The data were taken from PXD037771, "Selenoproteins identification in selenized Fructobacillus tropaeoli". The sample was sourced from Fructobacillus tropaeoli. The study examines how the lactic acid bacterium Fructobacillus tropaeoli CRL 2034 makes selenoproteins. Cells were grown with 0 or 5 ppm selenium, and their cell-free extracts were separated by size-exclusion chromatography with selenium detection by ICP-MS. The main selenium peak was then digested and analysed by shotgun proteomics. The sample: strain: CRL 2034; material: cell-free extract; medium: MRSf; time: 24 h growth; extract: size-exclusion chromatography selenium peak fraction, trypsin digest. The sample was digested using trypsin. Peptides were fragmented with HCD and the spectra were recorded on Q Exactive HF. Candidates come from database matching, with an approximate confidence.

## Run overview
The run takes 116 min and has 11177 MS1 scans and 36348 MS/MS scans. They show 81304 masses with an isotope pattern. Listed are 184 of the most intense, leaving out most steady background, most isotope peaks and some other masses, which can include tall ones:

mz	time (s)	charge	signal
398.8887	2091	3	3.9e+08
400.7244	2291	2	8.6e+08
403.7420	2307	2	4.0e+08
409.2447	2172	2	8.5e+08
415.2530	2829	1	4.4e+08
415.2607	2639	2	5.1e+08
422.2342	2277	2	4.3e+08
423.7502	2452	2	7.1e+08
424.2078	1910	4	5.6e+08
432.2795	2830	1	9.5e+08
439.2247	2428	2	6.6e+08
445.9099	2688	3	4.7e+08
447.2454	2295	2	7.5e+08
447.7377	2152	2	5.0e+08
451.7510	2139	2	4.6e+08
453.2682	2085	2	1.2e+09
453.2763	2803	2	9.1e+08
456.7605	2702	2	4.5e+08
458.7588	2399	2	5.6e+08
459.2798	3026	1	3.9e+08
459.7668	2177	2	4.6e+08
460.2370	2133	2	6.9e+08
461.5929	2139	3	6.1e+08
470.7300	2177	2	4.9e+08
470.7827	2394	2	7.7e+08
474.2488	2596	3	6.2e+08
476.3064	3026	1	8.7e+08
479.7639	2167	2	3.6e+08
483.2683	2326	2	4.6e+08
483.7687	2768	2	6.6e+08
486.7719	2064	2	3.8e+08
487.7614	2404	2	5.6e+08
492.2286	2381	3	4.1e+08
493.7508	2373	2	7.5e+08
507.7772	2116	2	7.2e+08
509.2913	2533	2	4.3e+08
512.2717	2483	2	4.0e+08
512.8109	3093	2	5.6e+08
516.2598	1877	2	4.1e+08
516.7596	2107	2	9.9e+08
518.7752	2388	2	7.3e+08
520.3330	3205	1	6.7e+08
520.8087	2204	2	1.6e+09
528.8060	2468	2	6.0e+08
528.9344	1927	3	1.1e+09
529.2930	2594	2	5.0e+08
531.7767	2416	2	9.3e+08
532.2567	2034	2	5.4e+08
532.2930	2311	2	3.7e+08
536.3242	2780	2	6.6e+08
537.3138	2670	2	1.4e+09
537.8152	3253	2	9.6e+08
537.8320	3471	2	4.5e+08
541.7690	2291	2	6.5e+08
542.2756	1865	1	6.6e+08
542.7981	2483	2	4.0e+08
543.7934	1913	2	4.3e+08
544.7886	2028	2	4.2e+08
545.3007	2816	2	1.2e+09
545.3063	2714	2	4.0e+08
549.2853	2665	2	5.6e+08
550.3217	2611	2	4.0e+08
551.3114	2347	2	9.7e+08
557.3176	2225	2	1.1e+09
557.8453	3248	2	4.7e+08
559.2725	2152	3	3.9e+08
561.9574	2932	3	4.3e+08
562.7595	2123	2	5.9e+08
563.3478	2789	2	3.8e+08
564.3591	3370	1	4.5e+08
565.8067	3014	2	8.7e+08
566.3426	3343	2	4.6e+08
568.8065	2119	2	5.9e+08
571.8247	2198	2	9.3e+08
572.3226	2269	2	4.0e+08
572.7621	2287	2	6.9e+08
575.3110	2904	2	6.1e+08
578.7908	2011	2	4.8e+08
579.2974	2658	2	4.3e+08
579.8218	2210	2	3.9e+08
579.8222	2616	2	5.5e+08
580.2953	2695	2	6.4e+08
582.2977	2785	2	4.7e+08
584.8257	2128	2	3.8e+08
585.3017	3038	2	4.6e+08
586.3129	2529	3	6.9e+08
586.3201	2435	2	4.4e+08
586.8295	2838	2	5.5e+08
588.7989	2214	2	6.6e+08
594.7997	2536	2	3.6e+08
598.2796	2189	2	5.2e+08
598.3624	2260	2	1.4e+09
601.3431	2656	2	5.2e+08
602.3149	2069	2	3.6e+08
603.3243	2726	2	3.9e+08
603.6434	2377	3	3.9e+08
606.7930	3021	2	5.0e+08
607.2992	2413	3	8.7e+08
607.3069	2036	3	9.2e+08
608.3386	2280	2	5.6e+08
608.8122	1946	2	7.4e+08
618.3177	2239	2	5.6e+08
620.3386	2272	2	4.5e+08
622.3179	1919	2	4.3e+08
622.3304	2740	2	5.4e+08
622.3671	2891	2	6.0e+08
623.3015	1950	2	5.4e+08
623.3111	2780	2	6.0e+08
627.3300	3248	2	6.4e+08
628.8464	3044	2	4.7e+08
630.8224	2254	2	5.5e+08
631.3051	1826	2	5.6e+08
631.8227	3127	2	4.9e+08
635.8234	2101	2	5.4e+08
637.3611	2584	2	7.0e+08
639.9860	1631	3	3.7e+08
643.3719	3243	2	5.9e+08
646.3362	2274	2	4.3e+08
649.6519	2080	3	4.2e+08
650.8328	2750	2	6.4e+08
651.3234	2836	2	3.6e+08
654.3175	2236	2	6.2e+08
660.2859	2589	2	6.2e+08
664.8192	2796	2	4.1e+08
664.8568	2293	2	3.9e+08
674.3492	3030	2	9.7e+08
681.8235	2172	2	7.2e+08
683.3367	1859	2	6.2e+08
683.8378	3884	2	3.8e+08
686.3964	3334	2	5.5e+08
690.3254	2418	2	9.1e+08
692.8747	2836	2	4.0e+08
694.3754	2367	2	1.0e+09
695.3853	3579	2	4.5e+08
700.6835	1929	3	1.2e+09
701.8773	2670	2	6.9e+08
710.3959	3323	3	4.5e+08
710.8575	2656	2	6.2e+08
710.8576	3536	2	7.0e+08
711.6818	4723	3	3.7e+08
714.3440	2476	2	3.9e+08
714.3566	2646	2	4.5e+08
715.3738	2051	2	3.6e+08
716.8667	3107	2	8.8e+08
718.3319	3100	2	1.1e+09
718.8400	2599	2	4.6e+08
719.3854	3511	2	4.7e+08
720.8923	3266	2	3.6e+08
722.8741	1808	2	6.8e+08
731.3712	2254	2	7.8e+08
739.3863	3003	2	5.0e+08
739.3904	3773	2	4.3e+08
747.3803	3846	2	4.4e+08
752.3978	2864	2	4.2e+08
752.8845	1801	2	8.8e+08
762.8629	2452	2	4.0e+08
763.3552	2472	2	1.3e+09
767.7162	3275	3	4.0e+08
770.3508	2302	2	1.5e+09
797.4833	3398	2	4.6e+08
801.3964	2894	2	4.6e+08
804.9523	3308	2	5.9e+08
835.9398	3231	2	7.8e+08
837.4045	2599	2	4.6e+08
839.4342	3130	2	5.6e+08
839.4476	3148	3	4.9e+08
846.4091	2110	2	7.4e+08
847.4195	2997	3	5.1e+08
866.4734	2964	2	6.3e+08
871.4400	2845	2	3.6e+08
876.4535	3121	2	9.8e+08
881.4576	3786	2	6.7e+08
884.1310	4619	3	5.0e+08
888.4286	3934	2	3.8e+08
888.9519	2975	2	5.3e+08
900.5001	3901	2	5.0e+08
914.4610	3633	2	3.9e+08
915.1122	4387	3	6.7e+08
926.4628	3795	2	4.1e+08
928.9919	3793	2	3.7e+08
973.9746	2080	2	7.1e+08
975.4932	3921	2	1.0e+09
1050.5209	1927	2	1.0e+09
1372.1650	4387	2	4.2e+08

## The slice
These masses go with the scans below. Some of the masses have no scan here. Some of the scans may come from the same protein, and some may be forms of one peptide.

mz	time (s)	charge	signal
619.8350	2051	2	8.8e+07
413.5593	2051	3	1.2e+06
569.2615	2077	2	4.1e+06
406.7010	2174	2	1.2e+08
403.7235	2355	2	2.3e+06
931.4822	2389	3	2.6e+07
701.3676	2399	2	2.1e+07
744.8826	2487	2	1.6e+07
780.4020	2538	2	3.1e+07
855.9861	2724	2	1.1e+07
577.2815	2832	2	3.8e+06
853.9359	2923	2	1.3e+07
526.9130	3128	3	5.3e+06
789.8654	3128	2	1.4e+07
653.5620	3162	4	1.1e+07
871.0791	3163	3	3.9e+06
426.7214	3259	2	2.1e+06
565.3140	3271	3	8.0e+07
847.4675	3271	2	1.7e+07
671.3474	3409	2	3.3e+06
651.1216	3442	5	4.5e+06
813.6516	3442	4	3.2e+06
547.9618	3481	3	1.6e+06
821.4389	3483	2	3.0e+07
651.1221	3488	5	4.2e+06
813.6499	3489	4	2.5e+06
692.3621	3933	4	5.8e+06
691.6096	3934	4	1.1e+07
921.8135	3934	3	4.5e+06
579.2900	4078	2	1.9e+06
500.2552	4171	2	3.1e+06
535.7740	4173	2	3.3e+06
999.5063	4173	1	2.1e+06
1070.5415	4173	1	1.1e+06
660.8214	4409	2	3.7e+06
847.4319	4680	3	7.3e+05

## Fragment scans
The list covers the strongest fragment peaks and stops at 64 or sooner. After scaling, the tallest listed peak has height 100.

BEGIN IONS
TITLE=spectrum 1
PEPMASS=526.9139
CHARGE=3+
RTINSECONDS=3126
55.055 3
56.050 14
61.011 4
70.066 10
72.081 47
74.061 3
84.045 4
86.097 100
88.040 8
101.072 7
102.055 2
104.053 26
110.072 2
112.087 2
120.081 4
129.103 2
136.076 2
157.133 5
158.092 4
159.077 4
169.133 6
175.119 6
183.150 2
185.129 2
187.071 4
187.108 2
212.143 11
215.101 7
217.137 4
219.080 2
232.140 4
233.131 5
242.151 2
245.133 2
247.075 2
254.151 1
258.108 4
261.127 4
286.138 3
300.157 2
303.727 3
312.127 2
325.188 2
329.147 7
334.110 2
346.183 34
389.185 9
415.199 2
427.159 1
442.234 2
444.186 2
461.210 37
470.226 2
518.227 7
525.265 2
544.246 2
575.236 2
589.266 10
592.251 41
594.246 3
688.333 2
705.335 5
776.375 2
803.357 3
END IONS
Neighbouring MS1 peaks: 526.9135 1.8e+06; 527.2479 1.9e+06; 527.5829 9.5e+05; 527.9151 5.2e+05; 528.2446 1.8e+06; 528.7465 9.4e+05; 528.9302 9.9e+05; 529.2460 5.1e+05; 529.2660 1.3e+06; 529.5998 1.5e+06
Rank 1: M[Oxidation]LQEAVDALMDNGR (prob. 99%)
Peaks accounted for: immonium L/I at 86.097, immonium V at 72.081, y5 at 592.251, y4 at 461.210, y3 at 346.183, immonium M at 104.053, b5 at 589.266, b3 at 389.185, immonium D at 88.040, b4 at 518.227, internal QEA at 329.147, immonium Q at 101.072, internal VD at 215.101, y1 at 175.119, y6 at 705.335, internal AL-CO at 157.133, a2 at 233.131, y2 at 232.140, immonium E-H2O at 84.045, y1-NH3 at 158.092, b2 at 261.127, internal LM-CO at 217.137, internal DA-CO at 159.077, internal QE at 258.108, internal DA at 187.071, internal AVD at 286.138, b7 at 803.357, b6 at 688.333, internal MD at 247.075, y4-NH3 at 444.186, internal EAV at 300.157, immonium E at 102.055, immonium R-NH3 at 112.087, internal AL at 185.129, internal LQ at 242.151, b3-CH4SO at 325.188, b5-CH4SO at 525.265, y7 at 776.375, internal MD-CO at 219.080, internal LM at 245.133, internal VD-CO at 187.108

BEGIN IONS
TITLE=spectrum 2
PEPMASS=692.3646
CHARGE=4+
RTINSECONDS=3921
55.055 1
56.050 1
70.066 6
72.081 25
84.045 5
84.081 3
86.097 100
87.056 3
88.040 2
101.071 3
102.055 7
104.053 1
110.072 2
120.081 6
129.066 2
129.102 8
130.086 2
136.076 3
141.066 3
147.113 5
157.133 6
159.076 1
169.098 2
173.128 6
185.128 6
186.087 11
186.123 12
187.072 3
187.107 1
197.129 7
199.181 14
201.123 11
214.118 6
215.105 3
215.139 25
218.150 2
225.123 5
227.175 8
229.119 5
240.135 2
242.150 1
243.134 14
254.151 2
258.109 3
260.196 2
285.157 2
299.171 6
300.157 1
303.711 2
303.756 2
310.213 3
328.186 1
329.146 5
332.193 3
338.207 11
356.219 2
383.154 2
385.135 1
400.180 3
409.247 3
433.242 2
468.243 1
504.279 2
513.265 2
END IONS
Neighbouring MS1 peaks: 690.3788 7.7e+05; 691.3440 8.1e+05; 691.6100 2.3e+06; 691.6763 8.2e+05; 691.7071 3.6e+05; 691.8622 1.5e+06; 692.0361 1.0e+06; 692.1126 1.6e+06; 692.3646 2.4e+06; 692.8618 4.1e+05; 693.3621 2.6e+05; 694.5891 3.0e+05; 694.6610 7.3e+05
Rank 1: ELLANVDLAGEADALKHELQEATGQK selected as M+3 (prob. 60%); or other (prob. 40%)
Peaks accounted for: immonium L/I at 86.097, a2 at 215.139, immonium V at 72.081, b2 at 243.134, internal LL-CO at 199.181, internal NV-CO at 186.123, b3-H2O at 338.207, internal DL-CO at 201.123, internal AN at 186.087, y1-H2O at 129.102, internal LL at 227.175, a1 at 102.055, internal LA at 185.128, internal NV at 214.118, internal LA-CO at 157.133, internal LAN at 299.171, b2-H2O at 225.123, immonium E-H2O at 84.045, internal NVD at 329.146, y1 at 147.113, internal DL at 229.119, internal GE at 187.072, immonium K-NH3 at 84.081, immonium N at 87.056, internal QE at 258.109, immonium Q at 101.071, y3 at 332.193, internal TG-H2O at 141.066, internal ANVD at 400.180, b4-H2O at 409.247, internal VD at 215.105, b3 at 356.219, immonium D at 88.040, y1-NH3 at 130.086, y4 at 433.242, y5 at 504.279, immonium H at 110.072, internal AG at 129.066, internal ANV at 285.157, internal DLA at 300.157, internal TG at 159.076, internal VDL at 328.186, internal LQ at 242.150, internal VD-CO at 187.107

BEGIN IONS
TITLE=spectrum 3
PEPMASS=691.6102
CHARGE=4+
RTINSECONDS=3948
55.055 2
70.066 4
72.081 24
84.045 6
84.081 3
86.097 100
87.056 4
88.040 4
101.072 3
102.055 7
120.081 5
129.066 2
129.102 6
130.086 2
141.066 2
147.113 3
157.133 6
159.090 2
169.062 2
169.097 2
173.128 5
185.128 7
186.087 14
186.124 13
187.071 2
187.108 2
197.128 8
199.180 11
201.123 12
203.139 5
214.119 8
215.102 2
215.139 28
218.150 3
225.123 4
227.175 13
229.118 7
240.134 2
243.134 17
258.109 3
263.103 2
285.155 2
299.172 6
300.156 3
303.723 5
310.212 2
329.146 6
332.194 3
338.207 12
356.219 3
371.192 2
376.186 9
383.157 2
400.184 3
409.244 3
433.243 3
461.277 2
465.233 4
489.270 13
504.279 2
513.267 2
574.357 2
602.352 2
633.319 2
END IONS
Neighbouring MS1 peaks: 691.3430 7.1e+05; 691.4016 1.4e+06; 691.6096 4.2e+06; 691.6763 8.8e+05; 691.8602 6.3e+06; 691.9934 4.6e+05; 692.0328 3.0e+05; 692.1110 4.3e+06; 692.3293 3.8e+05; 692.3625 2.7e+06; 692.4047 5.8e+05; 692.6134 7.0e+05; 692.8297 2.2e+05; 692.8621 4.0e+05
Rank 1: ELLANVDLAGEADALKHELQEATGQK (prob. 90%)
Peaks accounted for: immonium L/I at 86.097, a2 at 215.139, immonium V at 72.081, b2 at 243.134, internal AN at 186.087, internal LL at 227.175, internal NV-CO at 186.124, b3-H2O at 338.207, internal DL-CO at 201.123, internal LL-CO at 199.180, internal NV at 214.119, internal LA at 185.128, internal DL at 229.118, a1 at 102.055, y1-H2O at 129.102, immonium E-H2O at 84.045, internal LAN at 299.172, internal NVD at 329.146, internal LA-CO at 157.133, b2-H2O at 225.123, immonium D at 88.040, immonium N at 87.056, y1 at 147.113, immonium Q at 101.072, internal ANVD at 400.184, b4-H2O at 409.244, y3 at 332.194, y4 at 433.243, internal QE at 258.109, internal DLA at 300.156, immonium K-NH3 at 84.081, b3 at 356.219, y1-NH3 at 130.086, internal GE-H2O at 169.062, internal VD at 215.102, internal GE at 187.071, internal ANV at 285.155, internal AG at 129.066, internal ELQ at 371.192, internal VD-CO at 187.108, y5 at 504.279, y6 at 633.319

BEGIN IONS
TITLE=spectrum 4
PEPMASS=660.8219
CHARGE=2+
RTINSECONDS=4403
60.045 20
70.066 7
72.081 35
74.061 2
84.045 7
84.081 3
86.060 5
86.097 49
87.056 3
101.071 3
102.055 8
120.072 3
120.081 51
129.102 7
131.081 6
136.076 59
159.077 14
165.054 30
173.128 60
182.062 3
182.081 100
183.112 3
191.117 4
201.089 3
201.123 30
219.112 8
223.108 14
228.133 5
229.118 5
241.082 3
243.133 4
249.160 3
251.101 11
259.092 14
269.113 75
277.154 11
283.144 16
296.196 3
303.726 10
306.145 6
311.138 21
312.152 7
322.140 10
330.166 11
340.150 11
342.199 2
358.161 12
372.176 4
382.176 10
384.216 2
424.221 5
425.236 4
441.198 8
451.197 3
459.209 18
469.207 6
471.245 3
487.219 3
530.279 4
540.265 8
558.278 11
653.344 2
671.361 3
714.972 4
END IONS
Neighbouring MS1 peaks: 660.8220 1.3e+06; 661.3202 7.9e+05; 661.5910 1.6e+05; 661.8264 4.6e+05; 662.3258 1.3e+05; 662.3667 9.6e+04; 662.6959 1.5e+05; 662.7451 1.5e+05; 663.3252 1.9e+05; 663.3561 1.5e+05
Rank 1: SLEEVIYFASY (prob. 99%)
Peaks accounted for: y1 at 182.081, y2 at 269.113, a2 at 173.128, immonium Y at 136.076, immonium F at 120.081, immonium L/I at 86.097, immonium V at 72.081, b2 at 201.123, internal YF at 311.138, a1 at 60.045, b4 at 459.209, internal YF-CO at 283.144, internal AS at 159.077, internal EE at 259.092, internal EEV at 358.161, y3 at 340.150, b3 at 330.166, internal IY at 277.154, b5 at 558.278, y2-H2O at 251.101, internal YFA at 382.176, y3-H2O at 322.140, internal FA at 219.112, immonium E at 102.055, b5-H2O at 540.265, b4-H2O at 441.198, immonium E-H2O at 84.045, b3-H2O at 312.152, y4-H2O at 469.207, internal AS-CO at 131.081, internal FAS at 306.145, internal IYF at 424.221, internal EV at 229.118, internal LE at 243.133, a5 at 530.279, internal FA-CO at 191.117, internal LEE at 372.176, internal IY-CO at 249.160, y4 at 487.219, internal EE-H2O at 241.082, internal LEEV at 471.245, b6 at 671.361, b2-H2O at 183.112, b6-H2O at 653.344

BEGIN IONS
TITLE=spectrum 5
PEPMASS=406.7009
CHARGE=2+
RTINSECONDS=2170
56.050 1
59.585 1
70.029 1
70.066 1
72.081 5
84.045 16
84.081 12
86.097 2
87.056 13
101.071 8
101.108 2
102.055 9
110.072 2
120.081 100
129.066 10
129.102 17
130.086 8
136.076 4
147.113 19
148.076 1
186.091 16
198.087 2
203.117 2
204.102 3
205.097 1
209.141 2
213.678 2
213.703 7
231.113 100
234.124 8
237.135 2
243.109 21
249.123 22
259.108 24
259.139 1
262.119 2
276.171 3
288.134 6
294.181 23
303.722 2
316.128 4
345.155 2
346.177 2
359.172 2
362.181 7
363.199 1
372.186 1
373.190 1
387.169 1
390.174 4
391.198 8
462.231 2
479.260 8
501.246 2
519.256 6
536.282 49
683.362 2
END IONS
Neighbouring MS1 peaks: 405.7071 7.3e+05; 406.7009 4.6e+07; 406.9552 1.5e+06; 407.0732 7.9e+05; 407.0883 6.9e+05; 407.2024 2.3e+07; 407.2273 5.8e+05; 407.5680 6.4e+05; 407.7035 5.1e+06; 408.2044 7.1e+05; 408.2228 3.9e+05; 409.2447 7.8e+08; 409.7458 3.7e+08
Rank 1: EFGANFK (prob. 95%)
Peaks accounted for: immonium F at 120.081, y5 at 536.282, b2-H2O at 259.108, y2 at 294.181, a2 at 249.123, internal GAN at 243.109, y1 at 147.113, y1-H2O at 129.102, immonium E-H2O at 84.045, immonium N at 87.056, immonium K-NH3 at 84.081, internal GA at 129.066, a1 at 102.055, y4 at 479.260, internal GA-CO at 101.071, y1-NH3 at 130.086, y3-NH3 at 391.198, internal NF-CO at 234.124, y5-NH3 at 519.256, b3-H2O at 316.128, internal FGAN at 390.174, y2-H2O at 276.171, internal NF at 262.119, y4-NH3 at 462.231, immonium K at 101.108, b4-H2O at 387.169, internal FG at 205.097

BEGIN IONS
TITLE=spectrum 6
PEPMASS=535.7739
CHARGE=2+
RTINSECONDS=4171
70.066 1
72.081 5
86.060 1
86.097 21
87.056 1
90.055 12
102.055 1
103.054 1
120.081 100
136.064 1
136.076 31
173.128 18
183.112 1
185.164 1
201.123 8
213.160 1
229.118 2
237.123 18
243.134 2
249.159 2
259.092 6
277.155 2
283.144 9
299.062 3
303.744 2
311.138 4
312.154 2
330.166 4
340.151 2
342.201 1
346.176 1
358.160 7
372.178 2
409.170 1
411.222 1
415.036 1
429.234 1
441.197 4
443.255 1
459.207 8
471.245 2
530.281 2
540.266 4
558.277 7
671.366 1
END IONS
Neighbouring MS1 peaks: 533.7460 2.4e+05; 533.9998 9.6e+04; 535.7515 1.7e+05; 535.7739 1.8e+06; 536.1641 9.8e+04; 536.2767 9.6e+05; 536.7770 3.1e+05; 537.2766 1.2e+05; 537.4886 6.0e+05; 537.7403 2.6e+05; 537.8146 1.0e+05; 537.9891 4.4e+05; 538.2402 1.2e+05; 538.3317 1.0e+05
Against scan 4, the neutral mass is about 250.10 Da lighter. The peaks in common include scan 4's b2, b3, b4, b5 and b6. Moved by the same mass: that scan's y3 to 90.055 (y1 here), y4 to 237.123 (y2 here).
Rank 1: SLEEVIYFA (prob. 99%)
Peaks accounted for: immonium F at 120.081, immonium Y at 136.076, immonium L/I at 86.097, y2 at 237.123, a2 at 173.128, y1 at 90.055, internal YF-CO at 283.144, b2 at 201.123, b4 at 459.207, b5 at 558.277, internal EEV at 358.160, internal EE at 259.092, immonium V at 72.081, b5-H2O at 540.266, b4-H2O at 441.197, b3 at 330.166, internal YF at 311.138, internal IY-CO at 249.159, internal EV at 229.118, a5 at 530.281, internal EEV-H2O at 340.151, internal IY at 277.155, internal LEEV at 471.245, internal LEE at 372.178, b3-H2O at 312.154, internal LE at 243.134, internal VI at 213.160, internal VI-CO at 185.164, internal EVI at 342.201, b6 at 671.366, immonium E at 102.055, b2-H2O at 183.112

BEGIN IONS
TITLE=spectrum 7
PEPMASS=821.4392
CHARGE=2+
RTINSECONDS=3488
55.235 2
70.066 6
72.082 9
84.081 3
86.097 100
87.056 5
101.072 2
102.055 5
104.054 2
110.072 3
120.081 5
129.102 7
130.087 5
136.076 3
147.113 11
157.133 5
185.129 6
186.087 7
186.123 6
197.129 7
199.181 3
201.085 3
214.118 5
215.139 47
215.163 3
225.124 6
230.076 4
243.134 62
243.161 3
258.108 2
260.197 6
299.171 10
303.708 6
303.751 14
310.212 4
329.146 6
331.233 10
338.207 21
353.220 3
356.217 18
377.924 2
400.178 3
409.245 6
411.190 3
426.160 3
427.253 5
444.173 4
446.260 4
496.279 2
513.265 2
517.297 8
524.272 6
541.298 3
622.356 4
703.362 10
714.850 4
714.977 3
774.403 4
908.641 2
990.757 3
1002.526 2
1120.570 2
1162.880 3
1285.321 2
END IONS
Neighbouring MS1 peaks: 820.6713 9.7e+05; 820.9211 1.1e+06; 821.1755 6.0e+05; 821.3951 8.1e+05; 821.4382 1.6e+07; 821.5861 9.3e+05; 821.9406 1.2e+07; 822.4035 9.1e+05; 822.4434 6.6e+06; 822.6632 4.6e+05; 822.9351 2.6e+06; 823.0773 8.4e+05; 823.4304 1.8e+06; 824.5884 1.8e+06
Compared with scan 3, the neutral mass is about 1121.55 Da lighter. Shared peaks include that scan's b2, b3 and y1.
Rank 1: ELLANVDLAGEADALK (prob. 99%)
Peaks accounted for: immonium L/I at 86.097, b2 at 243.134, a2 at 215.139, b3-H2O at 338.207, b3 at 356.217, y1 at 147.113, internal LAN at 299.171, y7 at 703.362, y3 at 331.233, immonium V at 72.082, y5 at 517.297, y1-H2O at 129.102, internal AN at 186.087, y2 at 260.197, internal NVD at 329.146, b5-NH3 at 524.272, internal LA at 185.129, b4-H2O at 409.245, internal NV-CO at 186.123, b2-H2O at 225.124, a1 at 102.055, y1-NH3 at 130.087, internal LA-CO at 157.133, immonium N at 87.056, internal NV at 214.118, b4 at 427.253, y8 at 774.403, y4 at 446.260, b6-H2O at 622.356, internal EA at 201.085, b5 at 541.298, immonium K-NH3 at 84.081, internal AGE at 258.108

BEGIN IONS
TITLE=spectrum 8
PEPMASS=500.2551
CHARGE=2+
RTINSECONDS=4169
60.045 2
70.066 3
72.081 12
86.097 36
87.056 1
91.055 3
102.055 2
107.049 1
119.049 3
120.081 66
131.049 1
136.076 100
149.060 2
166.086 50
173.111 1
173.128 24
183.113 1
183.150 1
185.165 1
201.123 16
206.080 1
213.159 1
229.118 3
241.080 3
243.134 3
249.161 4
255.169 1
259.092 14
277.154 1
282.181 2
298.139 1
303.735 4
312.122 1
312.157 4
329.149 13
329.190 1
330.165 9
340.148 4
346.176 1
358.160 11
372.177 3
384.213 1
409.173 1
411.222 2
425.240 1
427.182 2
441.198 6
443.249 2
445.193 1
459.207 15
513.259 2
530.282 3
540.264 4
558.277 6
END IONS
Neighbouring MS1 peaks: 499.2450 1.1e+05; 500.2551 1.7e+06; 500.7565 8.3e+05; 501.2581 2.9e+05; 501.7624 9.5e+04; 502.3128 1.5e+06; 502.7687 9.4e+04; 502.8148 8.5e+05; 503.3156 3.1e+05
Compared with scan 6, this peptide measures about 71.04 Da lighter. Recurring here: scan 6's b2, b3, b4 and b5. Shifted by that mass: that scan's y2 to 166.086 (y1 here).
Rank 1: SLEEVIYF (prob. 99%)
Peaks accounted for: immonium Y at 136.076, immonium F at 120.081, y1 at 166.086, immonium L/I at 86.097, a2 at 173.128, b2 at 201.123, b4 at 459.207, internal EE at 259.092, y2 at 329.149, immonium V at 72.081, internal EEV at 358.160, b3 at 330.165, b4-H2O at 441.198, b5 at 558.277, internal IY-CO at 249.161, internal EEV-H2O at 340.148, b5-H2O at 540.264, b3-H2O at 312.157, internal LE at 243.134, internal EV at 229.118, internal LEE at 372.177, internal EE-H2O at 241.080, a5 at 530.282, immonium E at 102.055, a1 at 60.045, internal VI at 213.159, internal IY at 277.154, internal VI-CO at 185.165, b2-H2O at 183.113

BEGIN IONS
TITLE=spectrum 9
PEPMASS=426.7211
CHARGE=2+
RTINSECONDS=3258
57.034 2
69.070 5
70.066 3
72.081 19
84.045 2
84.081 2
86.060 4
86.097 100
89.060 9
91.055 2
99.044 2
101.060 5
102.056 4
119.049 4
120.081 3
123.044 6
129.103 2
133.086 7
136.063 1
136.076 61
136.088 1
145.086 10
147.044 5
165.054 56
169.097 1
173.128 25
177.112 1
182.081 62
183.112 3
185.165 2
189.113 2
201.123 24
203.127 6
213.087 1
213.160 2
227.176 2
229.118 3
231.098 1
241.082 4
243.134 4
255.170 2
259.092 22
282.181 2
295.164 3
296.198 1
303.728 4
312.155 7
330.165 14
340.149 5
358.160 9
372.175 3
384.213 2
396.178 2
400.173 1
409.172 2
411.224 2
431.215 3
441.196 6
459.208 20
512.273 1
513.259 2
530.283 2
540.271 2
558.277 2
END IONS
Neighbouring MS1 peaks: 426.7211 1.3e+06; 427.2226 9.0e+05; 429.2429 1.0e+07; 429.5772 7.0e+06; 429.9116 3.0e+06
Relative to scan 8, the neutral mass is about 147.07 Da lighter. Shared peaks include scan 8's b2, b3, b4 and b5. Moved by the same mass: scan 8's y2 to 182.081 (y1 here).
Rank 1: SLEEVIY (prob. 95%)
Peaks accounted for: immonium L/I at 86.097, y1 at 182.081, immonium Y at 136.076, a2 at 173.128, b2 at 201.123, internal EE at 259.092, b4 at 459.208, immonium V at 72.081, b3 at 330.165, internal EEV at 358.160, b3-H2O at 312.155, b4-H2O at 441.196, internal EEV-H2O at 340.149, internal LE at 243.134, immonium E at 102.056, internal EE-H2O at 241.082, internal LEE at 372.175, b2-H2O at 183.112, a4 at 431.215, internal EV at 229.118, y2 at 295.164, internal VI-CO at 185.165, immonium E-H2O at 84.045, a5 at 530.283, internal VI at 213.160, b5 at 558.277, b5-H2O at 540.271, internal EE-CO at 231.098

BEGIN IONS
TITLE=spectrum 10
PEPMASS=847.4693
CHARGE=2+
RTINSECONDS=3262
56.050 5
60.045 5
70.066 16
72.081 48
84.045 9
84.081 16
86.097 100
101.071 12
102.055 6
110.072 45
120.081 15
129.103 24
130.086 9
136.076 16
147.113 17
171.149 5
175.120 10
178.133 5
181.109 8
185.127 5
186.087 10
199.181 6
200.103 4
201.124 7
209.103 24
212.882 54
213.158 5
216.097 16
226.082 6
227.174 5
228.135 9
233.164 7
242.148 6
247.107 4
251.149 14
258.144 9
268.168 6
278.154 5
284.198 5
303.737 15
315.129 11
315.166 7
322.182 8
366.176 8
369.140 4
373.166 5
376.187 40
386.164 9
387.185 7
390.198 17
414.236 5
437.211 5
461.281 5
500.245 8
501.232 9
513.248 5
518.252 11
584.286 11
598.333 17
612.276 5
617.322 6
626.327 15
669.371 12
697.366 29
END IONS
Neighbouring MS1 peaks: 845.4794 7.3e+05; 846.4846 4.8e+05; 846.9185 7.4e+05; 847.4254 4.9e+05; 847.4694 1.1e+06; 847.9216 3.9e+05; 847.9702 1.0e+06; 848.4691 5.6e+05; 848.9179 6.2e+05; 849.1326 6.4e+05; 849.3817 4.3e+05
Rank 1: LFDLHAPGIIVQNEK (prob. 99%)
Peaks accounted for: immonium L/I at 86.097, immonium V at 72.081, immonium H at 110.072, b3 at 376.187, b6 at 697.366, internal HA at 209.103, y1-H2O at 129.103, y3 at 390.198, a5 at 598.333, y1 at 147.113, immonium K-NH3 at 84.081, immonium P at 70.066, b5 at 626.327, immonium F at 120.081, internal LH at 251.149, immonium Q at 101.071, a6 at 669.371, y4 at 518.252, y4-NH3 at 501.232, y2-H2O at 258.144, immonium E-H2O at 84.045, internal VQ at 228.135, y1-NH3 at 130.086, internal DLH at 366.176, internal HA-CO at 181.109, y4-H2O at 500.245, a2 at 233.164, internal II-CO at 199.181, immonium E at 102.055, internal PGI at 268.168, y5 at 617.322, internal II at 227.174, internal FDLH at 513.248, internal GII at 284.198, internal DLHA at 437.211, internal IV at 213.158, y3-NH3 at 373.166

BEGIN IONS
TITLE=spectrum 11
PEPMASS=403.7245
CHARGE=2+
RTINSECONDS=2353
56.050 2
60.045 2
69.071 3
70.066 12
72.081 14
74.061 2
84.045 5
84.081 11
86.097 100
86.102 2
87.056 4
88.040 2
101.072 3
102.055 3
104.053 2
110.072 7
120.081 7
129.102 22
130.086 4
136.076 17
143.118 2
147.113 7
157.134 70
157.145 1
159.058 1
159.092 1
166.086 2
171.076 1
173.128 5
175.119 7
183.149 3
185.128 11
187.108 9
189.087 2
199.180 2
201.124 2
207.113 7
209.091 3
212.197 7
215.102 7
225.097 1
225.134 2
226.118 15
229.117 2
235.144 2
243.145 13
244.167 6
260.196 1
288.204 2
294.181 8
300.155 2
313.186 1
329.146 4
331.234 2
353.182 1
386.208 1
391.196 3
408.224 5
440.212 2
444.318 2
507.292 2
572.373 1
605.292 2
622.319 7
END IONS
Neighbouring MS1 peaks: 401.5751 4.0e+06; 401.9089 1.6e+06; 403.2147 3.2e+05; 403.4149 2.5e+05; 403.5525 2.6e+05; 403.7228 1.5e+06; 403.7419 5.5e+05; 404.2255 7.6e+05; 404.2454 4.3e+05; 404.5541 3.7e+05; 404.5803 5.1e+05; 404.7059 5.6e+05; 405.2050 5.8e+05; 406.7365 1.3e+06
Rank 1: AIDVNKF (prob. 65%); or other (prob. 35%)
Peaks accounted for: immonium L/I at 86.097, a2 at 157.134, immonium V at 72.081, internal NK at 243.145, immonium K-NH3 at 84.081, b2 at 185.128, internal DV-CO at 187.108, y2 at 294.181, internal DV at 215.102, immonium F at 120.081, y5 at 622.319, y3 at 408.224, immonium N at 87.056, internal DVN at 329.146, y3-NH3 at 391.196, b3 at 300.155, internal ID-CO at 201.124, y5-NH3 at 605.292, y4 at 507.292, immonium D at 88.040, y1 at 166.086, internal ID at 229.117

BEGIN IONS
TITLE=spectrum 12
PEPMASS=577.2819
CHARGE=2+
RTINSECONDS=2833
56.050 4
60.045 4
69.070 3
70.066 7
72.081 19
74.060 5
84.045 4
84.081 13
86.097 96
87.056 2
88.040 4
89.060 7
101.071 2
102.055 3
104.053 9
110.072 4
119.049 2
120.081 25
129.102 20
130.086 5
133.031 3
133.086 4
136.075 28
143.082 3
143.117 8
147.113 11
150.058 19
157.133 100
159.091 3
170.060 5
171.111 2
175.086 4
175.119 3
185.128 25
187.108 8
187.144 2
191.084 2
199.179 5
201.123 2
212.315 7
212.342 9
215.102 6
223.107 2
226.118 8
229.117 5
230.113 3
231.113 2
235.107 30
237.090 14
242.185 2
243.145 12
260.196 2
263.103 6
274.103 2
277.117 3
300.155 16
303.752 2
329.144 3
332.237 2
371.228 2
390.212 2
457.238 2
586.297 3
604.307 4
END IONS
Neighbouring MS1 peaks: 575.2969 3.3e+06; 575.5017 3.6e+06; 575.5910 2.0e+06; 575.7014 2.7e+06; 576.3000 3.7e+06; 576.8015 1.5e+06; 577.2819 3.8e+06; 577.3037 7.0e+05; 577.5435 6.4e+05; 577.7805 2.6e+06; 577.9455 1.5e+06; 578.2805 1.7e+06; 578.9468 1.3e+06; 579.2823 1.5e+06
Rank 1: not identified

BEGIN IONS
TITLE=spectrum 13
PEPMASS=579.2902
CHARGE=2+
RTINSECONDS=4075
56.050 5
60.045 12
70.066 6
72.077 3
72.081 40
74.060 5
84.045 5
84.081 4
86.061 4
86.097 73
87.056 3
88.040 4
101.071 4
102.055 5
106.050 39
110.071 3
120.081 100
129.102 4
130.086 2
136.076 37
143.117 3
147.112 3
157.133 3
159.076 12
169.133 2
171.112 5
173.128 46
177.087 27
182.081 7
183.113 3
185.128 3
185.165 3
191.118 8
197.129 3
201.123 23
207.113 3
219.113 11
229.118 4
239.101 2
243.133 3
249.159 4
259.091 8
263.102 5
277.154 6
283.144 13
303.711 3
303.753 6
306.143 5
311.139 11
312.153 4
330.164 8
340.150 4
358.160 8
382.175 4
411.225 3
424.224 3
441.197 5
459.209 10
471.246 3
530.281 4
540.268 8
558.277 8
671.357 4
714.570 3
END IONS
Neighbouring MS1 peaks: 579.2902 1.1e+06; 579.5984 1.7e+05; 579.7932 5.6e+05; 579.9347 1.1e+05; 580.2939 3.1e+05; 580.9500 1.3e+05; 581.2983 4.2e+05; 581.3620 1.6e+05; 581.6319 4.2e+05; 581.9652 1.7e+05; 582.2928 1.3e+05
Relative to scan 6, this peptide measures about 87.03 Da heavier. The peaks in common include that scan's b2, b3, b4, b5 and b6. Moved by the same mass: scan 6's y1 to 177.087 (y2 here).
Rank 1: SLEEVIYFAS (prob. 99%)
Peaks accounted for: immonium F at 120.081, immonium L/I at 86.097, a2 at 173.128, immonium V at 72.081, y1 at 106.050, immonium Y at 136.076, y2 at 177.087, b2 at 201.123, internal YF-CO at 283.144, y2-H2O at 159.076, a1 at 60.045, internal YF at 311.139, internal FA at 219.113, b4 at 459.209, b3 at 330.164, internal EE at 259.091, b5 at 558.277, b5-H2O at 540.268, internal EEV at 358.160, internal FA-CO at 191.118, internal IY at 277.154, y3-H2O at 306.143, immonium E-H2O at 84.045, b4-H2O at 441.197, immonium E at 102.055, b6 at 671.357, internal IY-CO at 249.159, b3-H2O at 312.153, a5 at 530.281, internal YFA at 382.175, internal EEV-H2O at 340.150, y1-H2O at 88.040, internal EV at 229.118, internal LE at 243.133, internal IYF at 424.224, internal LEEV at 471.246, b2-H2O at 183.113

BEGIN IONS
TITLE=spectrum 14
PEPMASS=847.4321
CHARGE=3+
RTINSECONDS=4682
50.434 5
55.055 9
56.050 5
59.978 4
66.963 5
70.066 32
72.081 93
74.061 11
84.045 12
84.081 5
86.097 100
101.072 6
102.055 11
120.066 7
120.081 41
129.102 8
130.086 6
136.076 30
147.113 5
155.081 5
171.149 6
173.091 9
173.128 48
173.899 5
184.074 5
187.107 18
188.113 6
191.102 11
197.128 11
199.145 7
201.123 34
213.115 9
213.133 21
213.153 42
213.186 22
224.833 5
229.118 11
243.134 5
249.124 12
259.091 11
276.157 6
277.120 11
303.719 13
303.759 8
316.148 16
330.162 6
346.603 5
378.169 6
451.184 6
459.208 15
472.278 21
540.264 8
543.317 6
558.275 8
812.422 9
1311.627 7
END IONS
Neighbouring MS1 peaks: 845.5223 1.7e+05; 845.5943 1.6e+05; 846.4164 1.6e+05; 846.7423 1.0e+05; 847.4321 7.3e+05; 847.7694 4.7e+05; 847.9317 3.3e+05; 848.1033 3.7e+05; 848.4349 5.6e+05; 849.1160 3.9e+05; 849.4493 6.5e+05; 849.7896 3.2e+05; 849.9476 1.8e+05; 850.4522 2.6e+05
Compared with scan 4, the neutral mass is about 1219.65 Da heavier. The peaks in common include scan 4's b2, b3, b4 and b5.
Rank 1: SLEEVIYFASYVVVEPGDAPVEK (prob. 90%)
Peaks accounted for: immonium L/I at 86.097, immonium V at 72.081, a2 at 173.128, immonium F at 120.081, b2 at 201.123, immonium P at 70.066, immonium Y at 136.076, y4 at 472.278, b4 at 459.208, immonium E-H2O at 84.045, y1 2+ at 74.061, internal EV at 229.118, internal PV at 197.128, immonium E at 102.055, y8 at 812.422, b5-H2O at 540.264, b5 at 558.275, y1-H2O at 129.102, internal VV at 199.145, y2 at 276.157, y5 at 543.317, y1-NH3 at 130.086, b3 at 330.162, internal VV-CO at 171.149, y3 2+ at 188.113, y1 at 147.113, internal PG at 155.081, internal LE at 243.134, immonium K-NH3 at 84.081

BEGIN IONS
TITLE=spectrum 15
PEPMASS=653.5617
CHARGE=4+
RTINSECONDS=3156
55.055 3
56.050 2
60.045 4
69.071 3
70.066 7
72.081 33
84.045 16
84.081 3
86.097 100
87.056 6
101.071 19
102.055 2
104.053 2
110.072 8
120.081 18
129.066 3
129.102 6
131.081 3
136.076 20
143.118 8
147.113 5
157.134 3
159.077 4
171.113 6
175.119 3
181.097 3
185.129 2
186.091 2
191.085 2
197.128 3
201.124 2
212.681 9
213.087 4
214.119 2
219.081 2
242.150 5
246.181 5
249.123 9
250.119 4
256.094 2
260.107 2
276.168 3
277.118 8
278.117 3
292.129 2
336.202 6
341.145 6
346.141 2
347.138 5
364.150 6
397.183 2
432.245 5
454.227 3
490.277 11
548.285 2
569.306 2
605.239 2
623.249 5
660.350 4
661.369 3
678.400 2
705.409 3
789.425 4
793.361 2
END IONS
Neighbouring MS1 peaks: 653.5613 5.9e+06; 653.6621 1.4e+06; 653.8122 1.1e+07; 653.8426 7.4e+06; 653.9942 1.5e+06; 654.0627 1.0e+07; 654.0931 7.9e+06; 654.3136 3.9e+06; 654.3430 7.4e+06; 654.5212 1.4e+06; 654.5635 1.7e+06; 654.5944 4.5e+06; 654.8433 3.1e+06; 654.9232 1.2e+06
Rank 1: FESMQIGLASPDQIHDWSHGEVK (prob. 90%)
Peaks accounted for: immonium L/I at 86.097, immonium V at 72.081, immonium Q at 101.071, immonium F at 120.081, immonium E-H2O at 84.045, a2 at 249.123, immonium H at 110.072, internal IG-CO at 143.118, b2 at 277.118, immonium P at 70.066, internal PDQ at 341.145, y1-H2O at 129.102, internal IG at 171.113, b3 at 364.150, y1 at 147.113, y2 at 246.181, b5 at 623.249, internal SMQ at 347.138, internal QI at 242.150, y4 at 432.245, internal PD at 213.087, internal AS at 159.077, immonium S at 60.045, internal PDQI at 454.227, internal LA-CO at 157.134, immonium K-NH3 at 84.081, internal AS-CO at 131.081, internal LA at 185.129, immonium M at 104.053, b3-H2O at 346.141, b5-H2O at 605.239, y5 at 569.306, internal SM at 219.081, internal SM-CO at 191.085, internal MQ at 260.107, immonium E at 102.055, b7 at 793.361
Probable second peptide in the scan: VVHPDLQVNYQGTDIDLSKPFAR (4+), giving y1 at 175.119, b3 at 336.202, y4 at 490.277, b5 at 548.285, b6 at 661.369, b7 at 789.425

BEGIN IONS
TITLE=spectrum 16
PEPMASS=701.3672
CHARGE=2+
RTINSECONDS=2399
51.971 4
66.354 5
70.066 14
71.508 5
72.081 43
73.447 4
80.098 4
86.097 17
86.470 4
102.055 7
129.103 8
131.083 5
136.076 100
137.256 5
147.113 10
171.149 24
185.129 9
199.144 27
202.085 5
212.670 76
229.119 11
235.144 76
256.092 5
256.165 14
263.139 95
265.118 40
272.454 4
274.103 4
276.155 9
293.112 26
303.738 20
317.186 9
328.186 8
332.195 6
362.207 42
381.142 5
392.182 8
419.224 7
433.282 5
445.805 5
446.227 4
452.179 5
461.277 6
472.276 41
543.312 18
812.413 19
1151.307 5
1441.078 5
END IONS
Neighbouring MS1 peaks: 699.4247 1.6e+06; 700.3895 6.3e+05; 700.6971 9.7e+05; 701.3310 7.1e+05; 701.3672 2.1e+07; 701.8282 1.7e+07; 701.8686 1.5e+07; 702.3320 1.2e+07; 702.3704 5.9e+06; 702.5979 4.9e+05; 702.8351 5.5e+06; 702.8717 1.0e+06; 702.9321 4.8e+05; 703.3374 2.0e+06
Compared with scan 14, this peptide measures about 1138.55 Da lighter. Recurring here: that scan's y1, y2, y4, y5 and y8.
Rank 1: YVVVEPGDAPVEK (prob. 99%)
Peaks accounted for: immonium Y at 136.076, b2 at 263.139, a2 at 235.144, immonium V at 72.081, b3 at 362.207, y4 at 472.276, internal VV at 199.144, internal VV-CO at 171.149, y8 at 812.413, y5 at 543.312, immonium P at 70.066, internal VE at 229.119, y1 at 147.113, y2 at 276.155, y1-H2O at 129.103, internal VVE at 328.186, immonium E at 102.055, b4 at 461.277, a4 at 433.282

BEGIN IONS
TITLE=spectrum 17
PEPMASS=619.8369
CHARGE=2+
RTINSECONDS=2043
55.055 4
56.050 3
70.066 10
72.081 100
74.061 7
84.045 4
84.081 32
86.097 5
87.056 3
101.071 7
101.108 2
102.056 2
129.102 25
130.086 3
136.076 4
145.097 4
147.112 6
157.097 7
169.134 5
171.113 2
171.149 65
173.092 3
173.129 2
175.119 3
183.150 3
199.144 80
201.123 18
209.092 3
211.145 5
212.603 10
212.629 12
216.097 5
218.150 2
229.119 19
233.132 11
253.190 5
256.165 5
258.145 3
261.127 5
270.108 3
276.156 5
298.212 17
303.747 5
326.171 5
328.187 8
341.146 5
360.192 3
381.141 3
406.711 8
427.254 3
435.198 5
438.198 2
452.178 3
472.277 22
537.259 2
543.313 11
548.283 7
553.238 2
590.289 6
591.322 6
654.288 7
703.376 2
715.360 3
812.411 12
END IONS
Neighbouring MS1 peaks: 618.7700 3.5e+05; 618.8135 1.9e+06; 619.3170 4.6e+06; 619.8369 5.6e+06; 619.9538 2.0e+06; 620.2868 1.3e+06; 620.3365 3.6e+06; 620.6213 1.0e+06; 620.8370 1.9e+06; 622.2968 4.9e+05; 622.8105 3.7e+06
Compared with scan 16, this peptide measures about 163.06 Da lighter. Recurring here: scan 16's y1, y2, y4, y5 and y8. Shifted by that mass: scan 16's b3 to 199.144 (b2 here), b4 to 298.212 (b3 here).
Rank 1: VVVEPGDAPVEK (prob. 99%)
Peaks accounted for: immonium V at 72.081, b2 at 199.144, a2 at 171.149, immonium K-NH3 at 84.081, y1-H2O at 129.102, y4 at 472.277, internal VE at 229.119, internal VE-CO at 201.123, b3 at 298.212, y8 at 812.411, y5 at 543.313, immonium P at 70.066, y8 2+ at 406.711, internal VVE at 328.187, y1 at 147.112, internal VEP at 326.171, y2 at 276.156, internal PGDA at 341.146, immonium E-H2O at 84.045, y2-H2O at 258.145, y1-NH3 at 130.086, b4 at 427.254, y7 at 715.360, internal PGD at 270.108, immonium E at 102.056, internal PGDAP at 438.198, immonium K at 101.108

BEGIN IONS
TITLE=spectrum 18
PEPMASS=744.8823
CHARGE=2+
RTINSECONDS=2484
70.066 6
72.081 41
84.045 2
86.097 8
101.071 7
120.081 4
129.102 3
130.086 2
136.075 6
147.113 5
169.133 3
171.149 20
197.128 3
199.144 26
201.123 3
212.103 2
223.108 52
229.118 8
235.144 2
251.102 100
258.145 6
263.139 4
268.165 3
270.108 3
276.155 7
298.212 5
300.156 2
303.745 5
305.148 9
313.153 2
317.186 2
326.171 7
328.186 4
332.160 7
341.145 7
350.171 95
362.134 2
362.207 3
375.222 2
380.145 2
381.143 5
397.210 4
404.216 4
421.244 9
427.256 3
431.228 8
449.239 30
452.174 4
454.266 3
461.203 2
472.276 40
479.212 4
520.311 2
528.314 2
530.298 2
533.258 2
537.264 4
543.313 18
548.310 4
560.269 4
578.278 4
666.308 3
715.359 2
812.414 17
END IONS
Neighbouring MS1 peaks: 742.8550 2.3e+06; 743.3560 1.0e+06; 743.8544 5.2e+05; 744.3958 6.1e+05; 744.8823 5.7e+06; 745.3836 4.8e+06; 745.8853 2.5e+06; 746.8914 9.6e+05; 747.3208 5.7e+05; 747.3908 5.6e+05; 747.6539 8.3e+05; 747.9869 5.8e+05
Against scan 16, the neutral mass is about 87.03 Da heavier. The peaks in common include scan 16's y1, y2, y4, y5 and y8. Moved by the same mass: scan 16's b2 to 350.171 (b3 here), b3 to 449.239 (b4 here), b4 to 548.310 (b5 here).
Rank 1: SYVVVEPGDAPVEK (prob. 99%)
Peaks accounted for: b2 at 251.102, b3 at 350.171, a2 at 223.108, immonium V at 72.081, y4 at 472.276, b4 at 449.239, internal VV at 199.144, internal VV-CO at 171.149, y5 at 543.313, y8 at 812.414, a4 at 421.244, b4-H2O at 431.228, internal VE at 229.118, internal VEP at 326.171, y2 at 276.155, b3-H2O at 332.160, internal PGDA at 341.145, immonium P at 70.066, y2-H2O at 258.145, immonium Y at 136.075, internal VVV at 298.212, y1 at 147.113, internal VVE at 328.186, internal PGDAPV at 537.264, b5 at 548.310, internal YV at 263.139, internal APVE at 397.210, y1-H2O at 129.102, internal PGD at 270.108, internal VE-CO at 201.123, internal PV at 197.128, internal APV at 268.165, y4-H2O at 454.266, internal YVV at 362.207, internal PV-CO at 169.133, internal VVVE at 427.256, y1-NH3 at 130.086, a5 at 520.311, y7 at 715.359, immonium E-H2O at 84.045, internal YV-CO at 235.144, b5-H2O at 530.298, y3 at 375.222

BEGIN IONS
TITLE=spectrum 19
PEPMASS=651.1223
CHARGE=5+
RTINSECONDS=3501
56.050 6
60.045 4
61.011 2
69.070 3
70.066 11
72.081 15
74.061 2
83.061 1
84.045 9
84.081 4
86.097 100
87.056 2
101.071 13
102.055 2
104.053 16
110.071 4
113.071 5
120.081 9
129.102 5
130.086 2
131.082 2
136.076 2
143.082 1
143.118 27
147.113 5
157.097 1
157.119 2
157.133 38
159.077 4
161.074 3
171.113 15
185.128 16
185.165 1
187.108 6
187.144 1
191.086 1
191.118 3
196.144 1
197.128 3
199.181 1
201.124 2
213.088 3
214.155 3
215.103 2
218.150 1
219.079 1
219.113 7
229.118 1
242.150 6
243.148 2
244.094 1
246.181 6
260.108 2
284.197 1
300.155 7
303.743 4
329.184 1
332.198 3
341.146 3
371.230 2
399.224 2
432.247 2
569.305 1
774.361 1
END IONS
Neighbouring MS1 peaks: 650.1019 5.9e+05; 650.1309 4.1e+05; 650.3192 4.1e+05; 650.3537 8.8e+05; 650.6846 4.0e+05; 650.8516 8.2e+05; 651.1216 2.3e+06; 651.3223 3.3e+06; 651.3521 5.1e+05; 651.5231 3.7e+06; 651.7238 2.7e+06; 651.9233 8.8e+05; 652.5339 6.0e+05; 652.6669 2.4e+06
Relative to scan 15, this peptide measures about 640.36 Da heavier. Shared peaks include scan 15's y1, y2, y4 and y5.
Rank 1: AIDVNKFESMQIGLASPDQIHDWSHGEVK (prob. 90%)
Peaks accounted for: immonium L/I at 86.097, a2 at 157.133, internal IG-CO at 143.118, b2 at 185.128, immonium M at 104.053, internal IG at 171.113, immonium V at 72.081, immonium Q at 101.071, immonium P at 70.066, immonium F at 120.081, immonium E-H2O at 84.045, b3 at 300.155, internal DV-CO at 187.108, y2 at 246.181, internal QI at 242.150, y1 at 147.113, y1-H2O at 129.102, internal AS at 159.077, immonium K-NH3 at 84.081, immonium H at 110.071, immonium S at 60.045, internal QI-CO at 214.155, internal PDQ at 341.146, internal PD at 213.088, internal DV at 215.103, y4 at 432.247, internal AS-CO at 131.082, y1-NH3 at 130.086, internal ID-CO at 201.124, immonium E at 102.055, internal MQ at 260.108, y1 2+ at 74.061, a4 at 371.230, b4 at 399.224, immonium N at 87.056, internal ID at 229.118, internal IGL at 284.197, internal GLAS at 329.184, y13 2+ at 774.361, y5 at 569.305, internal SM-CO at 191.086, internal DQ at 244.094, internal SM at 219.079

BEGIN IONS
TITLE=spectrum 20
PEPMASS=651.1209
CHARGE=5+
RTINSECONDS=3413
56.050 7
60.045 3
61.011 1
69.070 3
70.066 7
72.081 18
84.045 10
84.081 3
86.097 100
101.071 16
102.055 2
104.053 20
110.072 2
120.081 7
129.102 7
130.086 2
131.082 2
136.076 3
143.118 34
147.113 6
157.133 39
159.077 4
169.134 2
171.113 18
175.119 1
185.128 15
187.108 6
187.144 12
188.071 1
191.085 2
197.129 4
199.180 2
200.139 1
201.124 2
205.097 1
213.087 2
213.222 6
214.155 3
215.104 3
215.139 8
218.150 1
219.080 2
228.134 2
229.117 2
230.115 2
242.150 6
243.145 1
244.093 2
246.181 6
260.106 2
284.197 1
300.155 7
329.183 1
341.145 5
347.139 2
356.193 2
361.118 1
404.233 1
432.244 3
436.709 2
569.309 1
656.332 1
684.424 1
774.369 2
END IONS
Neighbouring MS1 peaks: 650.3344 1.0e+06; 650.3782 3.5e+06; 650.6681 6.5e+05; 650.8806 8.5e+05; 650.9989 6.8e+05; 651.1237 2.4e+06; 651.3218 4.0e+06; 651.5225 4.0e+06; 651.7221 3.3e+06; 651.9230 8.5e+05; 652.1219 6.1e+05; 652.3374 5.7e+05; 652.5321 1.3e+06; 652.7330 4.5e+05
Same precursor as scan 19. The peaks in common include scan 19's b2, b3, y1, y2, y4, y5 and y13 2+.
Rank 1: AIDVNKFESMQIGLASPDQIHDWSHGEVK (prob. 90%)
Peaks accounted for: immonium L/I at 86.097, a2 at 157.133, internal IG-CO at 143.118, immonium M at 104.053, immonium V at 72.081, internal IG at 171.113, immonium Q at 101.071, b2 at 185.128, immonium E-H2O at 84.045, immonium F at 120.081, b3 at 300.155, immonium P at 70.066, y1-H2O at 129.102, internal DV-CO at 187.108, internal QI at 242.150, y1 at 147.113, y2 at 246.181, internal PDQ at 341.145, internal AS at 159.077, immonium S at 60.045, immonium K-NH3 at 84.081, internal QI-CO at 214.155, y4 at 432.244, internal DV at 215.104, internal AS-CO at 131.082, immonium H at 110.072, internal ID at 229.117, internal SMQ at 347.139, internal ID-CO at 201.124, immonium E at 102.055, y1-NH3 at 130.086, internal MQ at 260.106, internal DQ at 244.093, internal SM at 219.080, internal PD at 213.087, internal SM-CO at 191.085, y13 2+ at 774.369, internal NK at 243.145, internal IGL at 284.197, internal GLAS at 329.183, y6 at 656.332, y5 at 569.309

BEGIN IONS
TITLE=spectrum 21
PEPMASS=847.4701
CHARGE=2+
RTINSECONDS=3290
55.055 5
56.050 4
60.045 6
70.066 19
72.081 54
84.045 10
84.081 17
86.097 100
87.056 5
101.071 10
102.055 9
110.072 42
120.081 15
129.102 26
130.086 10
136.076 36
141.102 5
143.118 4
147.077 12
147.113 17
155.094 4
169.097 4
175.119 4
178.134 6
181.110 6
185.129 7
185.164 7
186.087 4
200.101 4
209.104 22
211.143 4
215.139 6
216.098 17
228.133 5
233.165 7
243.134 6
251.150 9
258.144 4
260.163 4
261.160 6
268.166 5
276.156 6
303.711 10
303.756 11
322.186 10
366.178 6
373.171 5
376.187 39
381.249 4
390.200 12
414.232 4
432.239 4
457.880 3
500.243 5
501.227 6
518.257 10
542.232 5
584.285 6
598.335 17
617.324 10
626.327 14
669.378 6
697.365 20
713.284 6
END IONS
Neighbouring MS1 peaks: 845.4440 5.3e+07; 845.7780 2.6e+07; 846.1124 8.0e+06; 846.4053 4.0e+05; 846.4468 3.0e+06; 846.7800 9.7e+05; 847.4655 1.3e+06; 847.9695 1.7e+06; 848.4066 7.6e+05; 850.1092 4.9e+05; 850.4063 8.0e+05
Same precursor as scan 10 and at about the same time. Shared peaks include scan 10's b3, b5, b6, y1, y3, y4 and y5.
Rank 1: LFDLHAPGIIVQNEK (prob. 99%)
Peaks accounted for: immonium L/I at 86.097, immonium V at 72.081, immonium H at 110.072, b3 at 376.187, y1-H2O at 129.102, internal HA at 209.104, b6 at 697.365, immonium P at 70.066, immonium K-NH3 at 84.081, a5 at 598.335, y1 at 147.113, immonium F at 120.081, b5 at 626.327, y3 at 390.200, y4 at 518.257, y1-NH3 at 130.086, y5 at 617.324, immonium Q at 101.071, internal LHA at 322.186, immonium E-H2O at 84.045, internal LH at 251.150, immonium E at 102.055, a2 at 233.165, b2 at 261.160, y4-NH3 at 501.227, internal HA-CO at 181.110, y2 at 276.156, internal DLH at 366.178, y4-H2O at 500.243, internal VQ at 228.133, internal AP-CO at 141.102, internal PGI at 268.166, y3-NH3 at 373.171, immonium N at 87.056, y2-H2O at 258.144, internal PGII at 381.249, internal AP at 169.097

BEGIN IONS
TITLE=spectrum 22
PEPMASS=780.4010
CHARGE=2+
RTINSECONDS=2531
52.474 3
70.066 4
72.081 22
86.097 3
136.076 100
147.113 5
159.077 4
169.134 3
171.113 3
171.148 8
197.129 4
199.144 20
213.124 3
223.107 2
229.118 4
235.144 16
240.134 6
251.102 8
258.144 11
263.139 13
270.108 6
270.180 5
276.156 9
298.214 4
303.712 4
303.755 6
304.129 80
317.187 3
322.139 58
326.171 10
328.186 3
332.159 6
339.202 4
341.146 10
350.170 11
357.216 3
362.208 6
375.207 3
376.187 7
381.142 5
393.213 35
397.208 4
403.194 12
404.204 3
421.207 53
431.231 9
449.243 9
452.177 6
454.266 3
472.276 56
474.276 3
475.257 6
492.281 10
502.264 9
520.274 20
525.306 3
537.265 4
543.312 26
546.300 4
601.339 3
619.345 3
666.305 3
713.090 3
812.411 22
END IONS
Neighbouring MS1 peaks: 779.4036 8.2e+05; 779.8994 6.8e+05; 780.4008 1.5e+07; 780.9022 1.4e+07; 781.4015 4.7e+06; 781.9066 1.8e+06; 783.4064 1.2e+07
Relative to scan 18, this peptide measures about 71.04 Da heavier. The peaks in common include that scan's y1, y2, y4, y5 and y8. Moved by the same mass: that scan's b2 to 322.139 (b3 here), b3 to 421.207 (b4 here), b4 to 520.274 (b5 here), b5 to 619.345 (b6 here).
Rank 1: ASYVVVEPGDAPVEK (prob. 99%)
Peaks accounted for: immonium Y at 136.076, b3-H2O at 304.129, b3 at 322.139, y4 at 472.276, b4 at 421.207, a4 at 393.213, y5 at 543.312, immonium V at 72.081, y8 at 812.411, b5 at 520.274, internal VV at 199.144, internal YV-CO at 235.144, internal YV at 263.139, b4-H2O at 403.194, internal SYV at 350.170, y2-H2O at 258.144, a5 at 492.281, internal PGDA at 341.146, internal VEP at 326.171, y2 at 276.156, b5-H2O at 502.264, internal SY at 251.102, internal VV-CO at 171.148, internal PGD at 270.108, internal YVV at 362.208, internal SYV-H2O at 332.159, y1 at 147.113, immonium P at 70.066, internal PV at 197.129, internal PGDAPV at 537.265, internal VE at 229.118, internal APVE at 397.208, b2 at 159.077, internal VVV at 298.214, internal PV-CO at 169.134, internal VVE at 328.186, b6 at 619.345, b6-H2O at 601.339, y4-H2O at 454.266, y3-H2O at 357.216, y5-H2O at 525.306, internal SY-CO at 223.107

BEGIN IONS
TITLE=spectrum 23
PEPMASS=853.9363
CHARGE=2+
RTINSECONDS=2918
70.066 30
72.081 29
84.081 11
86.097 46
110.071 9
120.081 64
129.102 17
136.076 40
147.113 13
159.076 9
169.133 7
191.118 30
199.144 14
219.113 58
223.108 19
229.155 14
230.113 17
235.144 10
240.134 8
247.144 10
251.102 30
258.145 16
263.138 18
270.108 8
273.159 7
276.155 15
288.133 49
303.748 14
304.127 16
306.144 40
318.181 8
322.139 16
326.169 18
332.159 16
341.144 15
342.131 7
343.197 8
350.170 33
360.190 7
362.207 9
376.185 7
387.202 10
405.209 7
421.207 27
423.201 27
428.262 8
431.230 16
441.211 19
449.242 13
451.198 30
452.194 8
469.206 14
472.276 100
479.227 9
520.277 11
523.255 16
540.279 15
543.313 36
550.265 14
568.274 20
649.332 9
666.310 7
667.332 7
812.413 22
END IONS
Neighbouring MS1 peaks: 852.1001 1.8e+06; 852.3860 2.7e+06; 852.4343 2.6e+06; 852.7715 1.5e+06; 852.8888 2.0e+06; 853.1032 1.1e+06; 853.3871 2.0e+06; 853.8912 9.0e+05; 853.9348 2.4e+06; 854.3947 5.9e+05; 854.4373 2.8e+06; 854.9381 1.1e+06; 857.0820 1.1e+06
Compared with scan 22, this peptide measures about 147.07 Da heavier. The peaks in common include scan 22's y1, y2, y4, y5 and y8. Moved by the same mass: that scan's b2 to 306.144 (b3 here), b3 to 469.206 (b4 here), b4 to 568.274 (b5 here).
Rank 1: FASYVVVEPGDAPVEK (prob. 99%)
Peaks accounted for: y4 at 472.276, immonium F at 120.081, b2 at 219.113, b3-H2O at 288.133, b3 at 306.144, immonium Y at 136.076, y5 at 543.313, internal SYV at 350.170, b4-H2O at 451.198, internal SY at 251.102, immonium P at 70.066, a2 at 191.118, immonium V at 72.081, internal ASYV at 421.207, y8 at 812.413, b5 at 568.274, internal SY-CO at 223.108, a4 at 441.211, internal VEP at 326.169, internal YV at 263.138, y1-H2O at 129.102, internal ASY-H2O at 304.127, y2-H2O at 258.145, internal SYV-H2O at 332.159, internal ASY at 322.139, internal PGDA at 341.144, a5 at 540.279, y2 at 276.155, b5-H2O at 550.265, b4 at 469.206, internal VV at 199.144, internal SYVV at 449.242, y1 at 147.113, immonium K-NH3 at 84.081, internal YV-CO at 235.144, b6-H2O at 649.332, internal AS at 159.076, internal YVV at 362.207, internal PGD at 270.108

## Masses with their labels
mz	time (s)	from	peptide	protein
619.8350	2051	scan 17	VVVEPGDAPVEK	rpoC
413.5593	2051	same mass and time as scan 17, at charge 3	VVVEPGDAPVEK	rpoC
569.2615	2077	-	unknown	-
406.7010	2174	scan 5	EFGANFK	rpoC
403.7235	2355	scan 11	AIDVNKF (uncertain)	rpoC, if the peptide is right
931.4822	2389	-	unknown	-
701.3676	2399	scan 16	YVVVEPGDAPVEK	rpoC
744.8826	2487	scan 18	SYVVVEPGDAPVEK	rpoC
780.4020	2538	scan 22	ASYVVVEPGDAPVEK	rpoC
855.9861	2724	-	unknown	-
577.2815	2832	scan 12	unknown	-
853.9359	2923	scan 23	FASYVVVEPGDAPVEK	rpoC
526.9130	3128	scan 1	M[Oxidation]LQEAVDALMDNGR	rpoC
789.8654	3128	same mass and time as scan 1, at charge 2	M[Oxidation]LQEAVDALMDNGR	rpoC
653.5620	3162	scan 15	FESMQIGLASPDQIHDWSHGEVK	rpoC
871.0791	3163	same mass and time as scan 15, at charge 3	FESMQIGLASPDQIHDWSHGEVK	rpoC
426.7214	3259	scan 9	SLEEVIY	rpoC
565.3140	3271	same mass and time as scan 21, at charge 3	LFDLHAPGIIVQNEK	rpoC
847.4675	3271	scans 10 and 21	LFDLHAPGIIVQNEK	rpoC
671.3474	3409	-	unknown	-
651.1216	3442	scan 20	AIDVNKFESMQIGLASPDQIHDWSHGEVK	rpoC
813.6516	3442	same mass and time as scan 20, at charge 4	AIDVNKFESMQIGLASPDQIHDWSHGEVK	rpoC
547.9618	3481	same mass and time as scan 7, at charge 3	ELLANVDLAGEADALK	rpoC
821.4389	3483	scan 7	ELLANVDLAGEADALK	rpoC
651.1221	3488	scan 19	AIDVNKFESMQIGLASPDQIHDWSHGEVK	rpoC
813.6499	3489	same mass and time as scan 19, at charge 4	AIDVNKFESMQIGLASPDQIHDWSHGEVK	rpoC
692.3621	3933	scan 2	ELLANVDLAGEADALKHELQEATGQK selected as M+3 (uncertain)	rpoC, if the peptide is right
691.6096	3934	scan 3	ELLANVDLAGEADALKHELQEATGQK	rpoC
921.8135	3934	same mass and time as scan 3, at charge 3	ELLANVDLAGEADALKHELQEATGQK	rpoC
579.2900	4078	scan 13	SLEEVIYFAS	rpoC
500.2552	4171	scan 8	SLEEVIYF	rpoC
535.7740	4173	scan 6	SLEEVIYFA	rpoC
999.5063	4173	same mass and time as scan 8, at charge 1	SLEEVIYF	rpoC
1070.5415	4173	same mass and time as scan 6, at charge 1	SLEEVIYFA	rpoC
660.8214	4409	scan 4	SLEEVIYFASY	rpoC
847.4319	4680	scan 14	SLEEVIYFASYVVVEPGDAPVEK	rpoC

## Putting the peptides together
- Scans 1, 3, 4, 5, 6, 7, 8, 9, 10, 13, 14, 15, 16, 17, 18, 19, 20, 21, 22 and 23: 18 peptides of DNA-directed RNA polymerase subunit beta' (rpoC, A0A3F3H2A3). These scans cover residues 2-30, 125-147, 162-168, 178-203, 272-286 and 288-301 of its 1217 residues. Scans 2 and 11 may belong here too.